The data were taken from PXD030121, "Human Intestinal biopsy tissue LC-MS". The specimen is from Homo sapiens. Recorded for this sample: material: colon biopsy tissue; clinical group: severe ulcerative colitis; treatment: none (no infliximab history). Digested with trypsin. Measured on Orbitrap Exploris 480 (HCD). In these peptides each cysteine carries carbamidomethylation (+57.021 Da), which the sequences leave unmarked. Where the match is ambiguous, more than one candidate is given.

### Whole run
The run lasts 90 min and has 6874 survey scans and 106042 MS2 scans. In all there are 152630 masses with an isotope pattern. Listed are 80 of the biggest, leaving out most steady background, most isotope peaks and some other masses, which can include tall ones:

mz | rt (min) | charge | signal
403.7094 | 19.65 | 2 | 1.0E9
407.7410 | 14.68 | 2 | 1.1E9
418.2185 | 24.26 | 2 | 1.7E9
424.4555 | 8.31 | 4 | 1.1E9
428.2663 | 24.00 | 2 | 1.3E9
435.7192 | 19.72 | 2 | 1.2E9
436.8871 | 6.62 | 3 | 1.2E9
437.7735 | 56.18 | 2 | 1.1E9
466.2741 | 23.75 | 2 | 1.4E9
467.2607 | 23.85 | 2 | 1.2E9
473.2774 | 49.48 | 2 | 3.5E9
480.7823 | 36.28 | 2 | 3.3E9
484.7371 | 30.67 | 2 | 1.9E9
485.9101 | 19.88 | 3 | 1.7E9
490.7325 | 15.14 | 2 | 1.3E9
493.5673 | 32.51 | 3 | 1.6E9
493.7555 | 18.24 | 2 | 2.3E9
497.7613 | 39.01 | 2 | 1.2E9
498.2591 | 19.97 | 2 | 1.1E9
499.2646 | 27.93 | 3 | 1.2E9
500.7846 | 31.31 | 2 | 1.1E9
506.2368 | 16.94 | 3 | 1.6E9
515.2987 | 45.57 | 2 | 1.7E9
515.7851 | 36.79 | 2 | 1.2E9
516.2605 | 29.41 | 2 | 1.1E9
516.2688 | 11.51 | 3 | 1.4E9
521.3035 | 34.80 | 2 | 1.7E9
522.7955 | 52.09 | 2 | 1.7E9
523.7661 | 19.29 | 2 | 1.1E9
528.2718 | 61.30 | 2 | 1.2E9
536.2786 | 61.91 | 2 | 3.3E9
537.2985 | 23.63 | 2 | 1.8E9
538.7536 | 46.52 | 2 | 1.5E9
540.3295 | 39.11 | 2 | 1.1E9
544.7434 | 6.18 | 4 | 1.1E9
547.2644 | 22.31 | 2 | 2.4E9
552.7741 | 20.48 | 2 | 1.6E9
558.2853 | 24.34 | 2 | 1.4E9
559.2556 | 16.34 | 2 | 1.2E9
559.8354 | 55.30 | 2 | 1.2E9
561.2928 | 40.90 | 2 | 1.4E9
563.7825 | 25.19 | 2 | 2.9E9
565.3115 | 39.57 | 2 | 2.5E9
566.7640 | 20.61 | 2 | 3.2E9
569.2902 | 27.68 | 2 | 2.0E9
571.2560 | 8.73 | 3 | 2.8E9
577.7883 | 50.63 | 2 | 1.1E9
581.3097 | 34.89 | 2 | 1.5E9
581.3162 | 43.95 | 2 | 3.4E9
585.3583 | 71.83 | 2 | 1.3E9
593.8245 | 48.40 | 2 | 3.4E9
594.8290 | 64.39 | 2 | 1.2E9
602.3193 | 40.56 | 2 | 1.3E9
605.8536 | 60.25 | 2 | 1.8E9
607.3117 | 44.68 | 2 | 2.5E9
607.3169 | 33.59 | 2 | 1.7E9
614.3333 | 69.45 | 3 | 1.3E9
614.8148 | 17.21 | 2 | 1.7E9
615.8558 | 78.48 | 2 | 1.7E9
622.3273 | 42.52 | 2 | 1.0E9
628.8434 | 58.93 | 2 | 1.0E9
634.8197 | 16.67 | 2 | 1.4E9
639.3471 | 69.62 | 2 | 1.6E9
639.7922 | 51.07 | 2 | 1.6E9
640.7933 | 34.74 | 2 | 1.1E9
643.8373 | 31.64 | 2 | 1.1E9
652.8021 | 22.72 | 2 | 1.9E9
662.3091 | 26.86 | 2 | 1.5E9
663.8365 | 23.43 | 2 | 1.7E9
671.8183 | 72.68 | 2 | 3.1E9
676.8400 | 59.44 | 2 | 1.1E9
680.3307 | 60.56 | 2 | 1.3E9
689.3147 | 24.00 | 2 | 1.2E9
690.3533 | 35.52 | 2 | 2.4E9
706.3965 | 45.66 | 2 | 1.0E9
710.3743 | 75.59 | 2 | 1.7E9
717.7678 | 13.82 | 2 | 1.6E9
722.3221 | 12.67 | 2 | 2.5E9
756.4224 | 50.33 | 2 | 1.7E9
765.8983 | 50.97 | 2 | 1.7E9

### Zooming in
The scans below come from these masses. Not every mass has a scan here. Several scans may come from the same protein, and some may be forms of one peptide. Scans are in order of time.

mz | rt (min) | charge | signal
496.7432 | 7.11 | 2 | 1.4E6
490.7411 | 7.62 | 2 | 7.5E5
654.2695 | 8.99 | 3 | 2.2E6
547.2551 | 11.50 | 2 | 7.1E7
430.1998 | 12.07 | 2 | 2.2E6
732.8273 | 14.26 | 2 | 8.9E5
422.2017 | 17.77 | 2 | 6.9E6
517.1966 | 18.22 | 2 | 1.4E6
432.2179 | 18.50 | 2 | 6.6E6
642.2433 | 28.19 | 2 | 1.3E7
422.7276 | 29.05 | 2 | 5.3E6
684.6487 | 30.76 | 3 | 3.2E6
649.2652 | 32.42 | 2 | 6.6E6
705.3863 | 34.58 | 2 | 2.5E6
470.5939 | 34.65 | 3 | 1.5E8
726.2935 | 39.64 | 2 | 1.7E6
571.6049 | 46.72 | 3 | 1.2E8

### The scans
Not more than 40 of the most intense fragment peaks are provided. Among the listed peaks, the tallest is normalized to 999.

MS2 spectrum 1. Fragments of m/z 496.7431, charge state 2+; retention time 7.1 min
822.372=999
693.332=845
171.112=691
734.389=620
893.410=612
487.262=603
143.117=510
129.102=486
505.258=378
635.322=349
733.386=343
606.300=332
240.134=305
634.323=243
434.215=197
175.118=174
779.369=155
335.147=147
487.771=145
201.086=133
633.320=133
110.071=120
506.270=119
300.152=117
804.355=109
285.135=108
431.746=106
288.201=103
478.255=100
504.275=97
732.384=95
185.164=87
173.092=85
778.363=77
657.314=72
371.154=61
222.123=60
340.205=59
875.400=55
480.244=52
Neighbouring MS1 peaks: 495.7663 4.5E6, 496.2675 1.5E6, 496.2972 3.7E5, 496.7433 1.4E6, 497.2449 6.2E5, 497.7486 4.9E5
Candidates:
1) VAESTAVCR (0.99)
Source protein: IgGFc-binding protein (FCGBP, Q9Y6R7)
Identified fragments: 143.117 = a2 | 171.112 = b2 | 173.092 = internal TA | 175.118 = y1 | 201.086 = internal AE | 300.152 = b3 | 335.147 = y2 | 434.215 = y3 | 606.300 = y5 | 693.332 = y6 | 804.355 = y7-H2O | 822.372 = y7 | 875.400 = y8-H2O | 893.410 = y8

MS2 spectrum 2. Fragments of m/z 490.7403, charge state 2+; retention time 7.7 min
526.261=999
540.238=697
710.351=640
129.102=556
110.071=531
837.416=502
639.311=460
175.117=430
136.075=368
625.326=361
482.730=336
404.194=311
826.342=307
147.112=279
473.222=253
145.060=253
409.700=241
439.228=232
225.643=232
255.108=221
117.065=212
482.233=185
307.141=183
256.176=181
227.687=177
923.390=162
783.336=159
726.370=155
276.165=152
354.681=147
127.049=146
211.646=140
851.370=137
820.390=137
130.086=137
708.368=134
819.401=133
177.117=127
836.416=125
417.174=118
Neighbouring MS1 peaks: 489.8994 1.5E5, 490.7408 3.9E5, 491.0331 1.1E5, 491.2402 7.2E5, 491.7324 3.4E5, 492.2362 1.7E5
Candidates:
1) GSQT[Dehydrated]VSYTR (0.85)
Source protein: IgGFc-binding protein (FCGBP, Q9Y6R7)
Identified fragments: 117.065 = a2 | 127.049 = b2-H2O | 136.075 = immonium Y | 145.060 = b2 | 175.117 = y1 | 255.108 = b3-H2O | 276.165 = y2 | 354.681 = y6 2+ | 439.228 = y3 | 482.233 = parent-NH3 2+ | 526.261 = y4 | 625.326 = y5 | 708.368 = y6 | 819.401 = y7-NH3 | 836.416 = y7

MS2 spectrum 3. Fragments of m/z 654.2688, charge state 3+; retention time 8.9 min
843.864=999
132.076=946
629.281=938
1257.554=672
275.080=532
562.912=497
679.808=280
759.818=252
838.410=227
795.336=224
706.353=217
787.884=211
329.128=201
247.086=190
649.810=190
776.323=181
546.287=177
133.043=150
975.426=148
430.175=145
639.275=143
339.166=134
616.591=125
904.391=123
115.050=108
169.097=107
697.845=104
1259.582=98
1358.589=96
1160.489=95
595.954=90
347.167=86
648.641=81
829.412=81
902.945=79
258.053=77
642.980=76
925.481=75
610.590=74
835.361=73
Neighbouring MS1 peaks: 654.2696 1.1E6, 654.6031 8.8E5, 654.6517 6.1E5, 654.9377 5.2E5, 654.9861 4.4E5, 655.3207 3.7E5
Candidates:
1) NCPACTPGQAQHYEGDR (0.99)
Source protein: IgGFc-binding protein (FCGBP, Q9Y6R7)
Identified fragments: 133.043 = immonium C(cam) | 169.097 = internal PA | 247.086 = a2 | 258.053 = b2-NH3 | 275.080 = b2 | 329.128 = internal CPA | 347.167 = y3 | 430.175 = internal PACT | 562.912 = y15 3+ | 629.281 = y11 2+ | 639.275 = y5 | 679.808 = y12 2+ | 759.818 = y13 2+ | 776.323 = y6 | 795.336 = y14 2+ | 835.361 = y15-NH3 2+ | 843.864 = y15 2+ | 904.391 = y7 | 975.426 = y8 | 1160.489 = y10 | 1257.554 = y11 | 1358.589 = y12

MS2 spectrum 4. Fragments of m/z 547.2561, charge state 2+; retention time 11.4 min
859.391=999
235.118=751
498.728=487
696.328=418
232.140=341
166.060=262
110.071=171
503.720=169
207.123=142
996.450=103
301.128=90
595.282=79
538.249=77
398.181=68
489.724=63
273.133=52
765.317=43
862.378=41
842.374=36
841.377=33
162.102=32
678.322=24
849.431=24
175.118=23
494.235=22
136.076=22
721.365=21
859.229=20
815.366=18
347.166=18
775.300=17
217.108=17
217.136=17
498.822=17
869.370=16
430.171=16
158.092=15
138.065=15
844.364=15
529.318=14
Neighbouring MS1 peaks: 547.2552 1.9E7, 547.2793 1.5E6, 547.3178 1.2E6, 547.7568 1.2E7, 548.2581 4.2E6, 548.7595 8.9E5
Candidates:
1) PHYTTFDGR (0.99)
Source protein: IgGFc-binding protein (FCGBP, Q9Y6R7)
Identified fragments: 110.071 = immonium H | 136.076 = immonium Y | 158.092 = y1-NH3 | 175.118 = y1 | 207.123 = a2 | 217.108 = b2-H2O | 232.140 = y2 | 235.118 = b2 | 273.133 = internal HY-CO | 301.128 = internal HY | 347.166 = y3 | 398.181 = b3 | 489.724 = y8-H2O 2+ | 494.235 = y4 | 498.728 = y8 2+ | 538.249 = parent-H2O 2+ | 595.282 = y5 | 678.322 = y6-H2O | 696.328 = y6 | 841.377 = y7-H2O | 844.364 = b7-H2O | 859.391 = y7 | 862.378 = b7 | 996.450 = y8

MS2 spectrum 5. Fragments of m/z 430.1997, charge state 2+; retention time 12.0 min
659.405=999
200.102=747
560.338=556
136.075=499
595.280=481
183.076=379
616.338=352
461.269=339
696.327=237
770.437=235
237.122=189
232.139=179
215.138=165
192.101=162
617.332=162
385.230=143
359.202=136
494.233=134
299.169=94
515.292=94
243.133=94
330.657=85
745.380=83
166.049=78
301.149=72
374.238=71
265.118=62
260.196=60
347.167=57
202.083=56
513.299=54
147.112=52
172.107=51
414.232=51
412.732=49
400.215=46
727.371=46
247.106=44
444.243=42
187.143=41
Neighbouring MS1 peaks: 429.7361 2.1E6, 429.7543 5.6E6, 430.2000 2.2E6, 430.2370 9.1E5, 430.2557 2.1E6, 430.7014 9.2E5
Against scan 4, this peptide measures about 234.11 Da lighter. The peaks in common include scan 4's y2, y3, y4, y5 and y6.
Candidates:
1) YTTFDGR (0.99)
Source protein: IgGFc-binding protein (FCGBP, Q9Y6R7)
Identified fragments: 136.075 = immonium Y | 232.139 = y2 | 237.122 = a2 | 247.106 = b2-H2O | 265.118 = b2 | 347.167 = y3 | 494.233 = y4 | 595.280 = y5 | 696.327 = y6

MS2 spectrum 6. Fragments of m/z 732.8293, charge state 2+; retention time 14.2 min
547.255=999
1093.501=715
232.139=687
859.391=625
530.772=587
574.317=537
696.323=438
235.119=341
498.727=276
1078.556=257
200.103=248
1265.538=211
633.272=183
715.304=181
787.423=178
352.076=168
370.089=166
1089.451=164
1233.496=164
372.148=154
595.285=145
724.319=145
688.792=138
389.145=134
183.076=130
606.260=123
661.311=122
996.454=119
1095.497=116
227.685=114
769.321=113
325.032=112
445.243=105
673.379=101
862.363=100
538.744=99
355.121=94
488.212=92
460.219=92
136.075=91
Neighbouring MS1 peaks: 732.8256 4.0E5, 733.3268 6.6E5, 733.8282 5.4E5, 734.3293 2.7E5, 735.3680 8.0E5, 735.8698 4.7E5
Relative to scan 4, the neutral mass is about 371.15 Da heavier. The peaks in common include scan 4's y2, y5, y6, y7, y8 and y8 2+. Moved by the same mass: scan 4's b2 to 606.260 (b6 here), b3 to 769.321 (b7 here).
Candidates:
1) AQGDPHYTTFDGR (0.99)
Source protein: IgGFc-binding protein (FCGBP, Q9Y6R7)
Identified fragments: 136.075 = immonium Y | 183.076 = b2-NH3 | 200.103 = b2 | 232.139 = y2 | 235.119 = internal PH | 355.121 = b4-NH3 | 372.148 = b4 | 498.727 = y8 2+ | 538.744 = y9-NH3 2+ | 547.255 = y9 2+ | 595.285 = y5 | 606.260 = b6 | 633.272 = y11 2+ | 688.792 = y12-NH3 2+ | 696.323 = y6 | 724.319 = parent-NH3 2+ | 769.321 = b7 | 859.391 = y7 | 996.454 = y8 | 1093.501 = y9 | 1233.496 = b11 | 1265.538 = y11

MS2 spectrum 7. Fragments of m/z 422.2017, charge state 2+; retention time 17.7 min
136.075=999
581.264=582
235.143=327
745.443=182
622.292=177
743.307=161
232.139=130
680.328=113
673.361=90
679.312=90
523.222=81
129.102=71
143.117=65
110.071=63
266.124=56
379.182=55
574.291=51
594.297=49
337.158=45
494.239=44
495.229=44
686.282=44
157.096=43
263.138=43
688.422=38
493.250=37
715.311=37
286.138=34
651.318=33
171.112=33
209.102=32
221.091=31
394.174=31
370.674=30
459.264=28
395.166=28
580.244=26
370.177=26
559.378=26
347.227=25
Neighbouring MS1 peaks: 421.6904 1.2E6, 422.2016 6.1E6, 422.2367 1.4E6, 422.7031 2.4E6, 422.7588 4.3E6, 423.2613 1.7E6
Candidates:
1) YVSFDGR (0.90)
Source protein: IgGFc-binding protein (FCGBP, Q9Y6R7)
Identified fragments: 136.075 = immonium Y | 232.139 = y2 | 235.143 = a2 | 263.138 = b2 | 581.264 = y5 | 680.328 = y6

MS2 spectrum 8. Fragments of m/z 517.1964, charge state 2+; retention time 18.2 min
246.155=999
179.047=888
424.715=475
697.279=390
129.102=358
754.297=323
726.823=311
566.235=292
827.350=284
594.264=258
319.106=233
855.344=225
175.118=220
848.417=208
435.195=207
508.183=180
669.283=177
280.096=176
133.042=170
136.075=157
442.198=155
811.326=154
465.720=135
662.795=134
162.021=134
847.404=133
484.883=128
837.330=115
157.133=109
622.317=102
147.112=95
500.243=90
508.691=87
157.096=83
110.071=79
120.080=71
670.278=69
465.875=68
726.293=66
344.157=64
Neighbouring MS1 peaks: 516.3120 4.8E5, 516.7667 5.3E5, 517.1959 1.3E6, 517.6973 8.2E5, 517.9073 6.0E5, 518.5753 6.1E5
Candidates:
1) RYDMMGTC (0.99)
Source protein: IgGFc-binding protein (FCGBP, Q9Y6R7)
Identified fragments: 133.042 = immonium C(cam) | 136.075 = immonium Y | 179.047 = y1 | 280.096 = y2 | 319.106 = y3-H2O | 435.195 = b3 | 566.235 = b4 | 669.283 = a5 | 697.279 = b5 | 754.297 = b6 | 827.350 = a7 | 837.330 = b7-H2O | 855.344 = b7

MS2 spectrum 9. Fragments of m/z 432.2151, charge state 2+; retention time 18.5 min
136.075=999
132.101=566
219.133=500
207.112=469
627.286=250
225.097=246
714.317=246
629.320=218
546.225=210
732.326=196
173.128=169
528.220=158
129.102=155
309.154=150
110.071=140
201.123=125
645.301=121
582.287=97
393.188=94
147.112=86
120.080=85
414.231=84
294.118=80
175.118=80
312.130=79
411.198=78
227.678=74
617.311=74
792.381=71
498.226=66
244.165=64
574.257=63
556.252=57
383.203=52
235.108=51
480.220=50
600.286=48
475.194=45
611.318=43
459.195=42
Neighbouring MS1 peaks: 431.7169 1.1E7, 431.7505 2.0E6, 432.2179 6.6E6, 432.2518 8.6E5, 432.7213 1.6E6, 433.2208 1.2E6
Candidates:
1) AYSHSVSL (0.99)
Source protein: IgGFc-binding protein (FCGBP, Q9Y6R7)
Identified fragments: 110.071 = immonium H | 132.101 = y1 | 136.075 = immonium Y | 201.123 = y2-H2O | 207.112 = a2 | 219.133 = y2 | 225.097 = internal SH | 235.108 = b2 | 294.118 = internal SHS-H2O | 312.130 = internal SHS | 411.198 = internal SHSV | 459.195 = b4 | 528.220 = b5-H2O | 546.225 = b5 | 611.318 = y6-H2O | 627.286 = b6-H2O | 629.320 = y6 | 645.301 = b6 | 714.317 = b7-H2O | 732.326 = b7 | 792.381 = y7

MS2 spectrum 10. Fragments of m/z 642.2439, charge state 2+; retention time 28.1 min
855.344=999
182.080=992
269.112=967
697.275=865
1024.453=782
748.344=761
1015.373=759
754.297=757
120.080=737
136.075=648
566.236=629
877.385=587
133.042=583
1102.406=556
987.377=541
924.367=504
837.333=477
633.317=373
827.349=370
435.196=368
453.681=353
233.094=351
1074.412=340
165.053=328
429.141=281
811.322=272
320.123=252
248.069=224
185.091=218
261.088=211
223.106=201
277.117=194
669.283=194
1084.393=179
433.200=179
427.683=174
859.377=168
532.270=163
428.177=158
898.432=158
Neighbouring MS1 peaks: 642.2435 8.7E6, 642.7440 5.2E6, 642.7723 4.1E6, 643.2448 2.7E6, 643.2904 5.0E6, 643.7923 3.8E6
Compared with scan 8, the neutral mass is about 250.10 Da heavier. Shared peaks include that scan's b3, b4, b5, b6 and b7. Shifted by that mass: scan 8's y1 to 429.141 (y3 here).
Candidates:
1) RYDMMGTCSY (0.99)
Source protein: IgGFc-binding protein (FCGBP, Q9Y6R7)
Identified fragments: 133.042 = immonium C(cam) | 136.075 = immonium Y | 182.080 = y1 | 248.069 = internal CS | 269.112 = y2 | 428.177 = b7 2+ | 429.141 = y3 | 435.196 = b3 | 566.236 = b4 | 669.283 = a5 | 697.275 = b5 | 754.297 = b6 | 827.349 = a7 | 837.333 = b7-H2O | 855.344 = b7 | 987.377 = a8 | 1015.373 = b8 | 1074.412 = a9 | 1084.393 = b9-H2O | 1102.406 = b9

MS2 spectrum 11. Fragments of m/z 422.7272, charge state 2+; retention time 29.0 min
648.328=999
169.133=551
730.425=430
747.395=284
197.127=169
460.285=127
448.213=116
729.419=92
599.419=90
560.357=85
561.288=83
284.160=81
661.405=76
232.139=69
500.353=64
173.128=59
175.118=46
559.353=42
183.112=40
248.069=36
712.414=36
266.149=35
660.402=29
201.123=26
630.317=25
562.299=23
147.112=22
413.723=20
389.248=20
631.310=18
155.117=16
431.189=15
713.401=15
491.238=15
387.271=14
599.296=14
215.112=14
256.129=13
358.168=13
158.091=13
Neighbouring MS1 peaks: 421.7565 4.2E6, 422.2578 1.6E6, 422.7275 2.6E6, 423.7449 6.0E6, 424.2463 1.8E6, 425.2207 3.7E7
Candidates:
1) PVSLSEGR (0.99)
Source protein: IgGFc-binding protein (FCGBP, Q9Y6R7) (or a close relative)
Identified fragments: 158.091 = y1-NH3 | 169.133 = a2 | 173.128 = internal SL-CO | 175.118 = y1 | 183.112 = internal SL-H2O | 197.127 = b2 | 201.123 = internal SL | 215.112 = y2-NH3 | 232.139 = y2 | 266.149 = b3-H2O | 284.160 = b3 | 413.723 = parent-H2O 2+ | 431.189 = y4-NH3 | 448.213 = y4 | 630.317 = y6-H2O | 648.328 = y6 | 747.395 = y7

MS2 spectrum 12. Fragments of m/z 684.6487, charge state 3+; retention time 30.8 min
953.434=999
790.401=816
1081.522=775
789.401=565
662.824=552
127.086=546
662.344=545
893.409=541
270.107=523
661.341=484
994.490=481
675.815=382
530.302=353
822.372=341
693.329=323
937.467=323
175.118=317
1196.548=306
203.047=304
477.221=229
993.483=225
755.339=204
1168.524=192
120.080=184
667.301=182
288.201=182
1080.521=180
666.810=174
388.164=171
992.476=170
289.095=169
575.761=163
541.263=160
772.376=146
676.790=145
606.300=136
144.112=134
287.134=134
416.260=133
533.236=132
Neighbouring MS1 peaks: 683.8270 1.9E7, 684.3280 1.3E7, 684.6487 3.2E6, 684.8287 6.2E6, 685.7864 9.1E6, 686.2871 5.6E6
Against scan 1, this peptide measures about 1059.45 Da heavier. Shared peaks include that scan's y1, y5, y6, y7 and y8.
Candidates:
1) CQVVGGK[Carbamyl]AGCVAESTAVCR (0.90)
Source protein: IgGFc-binding protein (FCGBP, Q9Y6R7)
Identified fragments: 175.118 = y1 | 289.095 = b2 | 388.164 = b3 | 606.300 = y5 | 693.329 = y6 | 755.339 = b7-NH3 | 772.376 = b7 | 822.372 = y7 | 893.409 = y8 | 992.476 = y9

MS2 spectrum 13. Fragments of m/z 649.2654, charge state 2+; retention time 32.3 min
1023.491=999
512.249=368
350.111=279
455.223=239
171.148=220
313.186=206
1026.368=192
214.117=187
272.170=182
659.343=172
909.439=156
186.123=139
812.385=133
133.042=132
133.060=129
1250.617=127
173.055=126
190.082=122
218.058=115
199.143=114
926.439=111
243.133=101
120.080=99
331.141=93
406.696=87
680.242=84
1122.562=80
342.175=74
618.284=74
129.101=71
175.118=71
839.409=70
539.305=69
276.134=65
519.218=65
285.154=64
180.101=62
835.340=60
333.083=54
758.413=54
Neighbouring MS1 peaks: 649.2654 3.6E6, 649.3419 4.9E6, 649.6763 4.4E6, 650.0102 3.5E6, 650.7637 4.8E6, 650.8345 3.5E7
Candidates:
1) FQDQVCGLCGN (0.99)
Source protein: IgGFc-binding protein (FCGBP, Q9Y6R7)
Identified fragments: 120.080 = immonium F | 133.042 = immonium C(cam) | 133.060 = y1 | 173.055 = y2-NH3 | 190.082 = y2 | 276.134 = b2 | 333.083 = y3-NH3 | 350.111 = y3 | 519.218 = b4 | 618.284 = b5 | 680.242 = y6 | 835.340 = b7

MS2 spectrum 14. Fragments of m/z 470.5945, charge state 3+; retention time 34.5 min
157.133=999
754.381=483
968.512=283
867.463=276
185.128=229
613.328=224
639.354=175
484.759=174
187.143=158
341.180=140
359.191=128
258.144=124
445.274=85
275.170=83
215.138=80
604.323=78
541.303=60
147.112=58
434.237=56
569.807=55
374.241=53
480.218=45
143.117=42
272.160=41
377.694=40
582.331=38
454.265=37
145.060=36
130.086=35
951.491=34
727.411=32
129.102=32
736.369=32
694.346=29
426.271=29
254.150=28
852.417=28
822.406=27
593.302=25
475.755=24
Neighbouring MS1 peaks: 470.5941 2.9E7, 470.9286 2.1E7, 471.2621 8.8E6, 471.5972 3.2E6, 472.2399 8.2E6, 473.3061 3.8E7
Candidates:
1) AISGLTIDGHAVGAK (0.99)
Source protein: IgGFc-binding protein (FCGBP, Q9Y6R7)
Identified fragments: 129.102 = y1-H2O | 130.086 = y1-NH3 | 145.060 = internal SG | 147.112 = y1 | 157.133 = a2 | 185.128 = b2 | 187.143 = internal LT-CO | 215.138 = internal LT | 254.150 = b3-H2O | 258.144 = y3-NH3 | 272.160 = b3 | 275.170 = y3 | 359.191 = internal SGLT | 374.241 = y4 | 377.694 = y8 2+ | 434.237 = y9 2+ | 445.274 = y5 | 475.755 = y10-H2O 2+ | 484.759 = y10 2+ | 541.303 = y11 2+ | 569.807 = y12 2+ | 582.331 = y6 | 604.323 = y13-H2O 2+ | 613.328 = y13 2+ | 639.354 = y7 | 736.369 = y8-H2O | 754.381 = y8 | 867.463 = y9 | 951.491 = y10-NH3 | 968.512 = y10

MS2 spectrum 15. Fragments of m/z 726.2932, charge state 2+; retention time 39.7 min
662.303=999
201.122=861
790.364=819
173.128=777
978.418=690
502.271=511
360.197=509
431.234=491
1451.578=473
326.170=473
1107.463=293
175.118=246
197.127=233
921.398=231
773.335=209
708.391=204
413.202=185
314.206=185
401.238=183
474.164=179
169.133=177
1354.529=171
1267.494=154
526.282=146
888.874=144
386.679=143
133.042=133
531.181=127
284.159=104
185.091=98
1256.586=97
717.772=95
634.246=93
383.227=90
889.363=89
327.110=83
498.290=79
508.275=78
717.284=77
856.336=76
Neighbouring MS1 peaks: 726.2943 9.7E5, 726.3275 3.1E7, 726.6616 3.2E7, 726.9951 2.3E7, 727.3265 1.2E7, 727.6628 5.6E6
Candidates:
1) PSCEGMQCAAGQR (0.99)
Source protein: IgGFc-binding protein (FCGBP, Q9Y6R7)
Identified fragments: 133.042 = immonium C(cam) | 175.118 = y1 | 185.091 = b2 | 327.110 = b3-H2O | 360.197 = y3 | 431.234 = y4 | 474.164 = b4 | 502.271 = y5 | 531.181 = b5 | 634.246 = y11 2+ | 662.303 = y6 | 717.284 = parent-H2O 2+ | 717.772 = parent-NH3 2+ | 773.335 = y7-NH3 | 790.364 = y7 | 921.398 = y8 | 978.418 = y9 | 1107.463 = y10 | 1267.494 = y11 | 1354.529 = y12 | 1451.578 = parent

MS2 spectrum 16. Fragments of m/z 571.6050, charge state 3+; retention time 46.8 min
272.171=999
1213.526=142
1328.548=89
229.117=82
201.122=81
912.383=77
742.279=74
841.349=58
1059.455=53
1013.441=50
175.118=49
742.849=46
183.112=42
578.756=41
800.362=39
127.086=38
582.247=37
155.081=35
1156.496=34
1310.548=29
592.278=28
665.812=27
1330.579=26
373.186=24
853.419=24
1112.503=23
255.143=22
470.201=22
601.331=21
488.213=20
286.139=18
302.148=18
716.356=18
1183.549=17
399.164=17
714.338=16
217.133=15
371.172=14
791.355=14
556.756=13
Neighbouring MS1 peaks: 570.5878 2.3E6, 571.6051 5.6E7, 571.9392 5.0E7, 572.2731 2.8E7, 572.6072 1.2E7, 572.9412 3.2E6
Candidates:
1) LDGPFAVCHDTLDPR (0.99)
Source protein: IgGFc-binding protein (FCGBP, Q9Y6R7)
Identified fragments: 127.086 = internal GP-CO | 155.081 = internal GP | 175.118 = y1 | 201.122 = a2 | 229.117 = b2 | 255.143 = y2-NH3 | 272.171 = y2 | 286.139 = b3 | 302.148 = internal GPF | 373.186 = internal GPFA | 592.278 = y10 2+ | 601.331 = y5 | 665.812 = y11 2+ | 714.338 = y12 2+ | 716.356 = y6 | 742.849 = y13 2+ | 791.355 = y14-H2O 2+ | 800.362 = y14 2+ | 853.419 = y7 | 1013.441 = y8 | 1183.549 = y10 | 1213.526 = b11

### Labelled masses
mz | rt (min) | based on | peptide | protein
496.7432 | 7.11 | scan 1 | VAESTAVCR | FCGBP
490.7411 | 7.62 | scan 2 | GSQT[Dehydrated]VSYTR | FCGBP
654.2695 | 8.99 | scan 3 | NCPACTPGQAQHYEGDR | FCGBP
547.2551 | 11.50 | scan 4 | PHYTTFDGR | FCGBP
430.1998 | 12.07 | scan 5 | YTTFDGR | FCGBP
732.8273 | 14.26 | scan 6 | AQGDPHYTTFDGR | FCGBP
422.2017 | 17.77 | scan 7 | YVSFDGR | FCGBP
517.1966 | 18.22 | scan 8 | RYDMMGTC | FCGBP
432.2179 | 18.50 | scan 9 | AYSHSVSL | FCGBP
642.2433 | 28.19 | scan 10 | RYDMMGTCSY | FCGBP
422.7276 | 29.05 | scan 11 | PVSLSEGR | FCGBP (or a close relative)
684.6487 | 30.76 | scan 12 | CQVVGGK[Carbamyl]AGCVAESTAVCR | FCGBP
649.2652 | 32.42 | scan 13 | FQDQVCGLCGN | FCGBP
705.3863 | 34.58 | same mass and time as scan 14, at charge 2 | AISGLTIDGHAVGAK | FCGBP
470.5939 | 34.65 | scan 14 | AISGLTIDGHAVGAK | FCGBP
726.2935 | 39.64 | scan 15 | PSCEGMQCAAGQR | FCGBP
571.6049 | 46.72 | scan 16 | LDGPFAVCHDTLDPR | FCGBP

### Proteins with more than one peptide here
- Scans 1, 2, 3, 4, 5, 6, 7, 8, 9, 10, 11, 12, 13, 14, 15 and 16: 16 peptides of IgGFc-binding protein (FCGBP, Q9Y6R7). These scans cover residues 366-380, 442-496, 535-542, 560-567, 603-613, 656-672, 680-694, 872-878 and 913-921 of its 5405 residues. 1 of the peptides could also come from a close relative.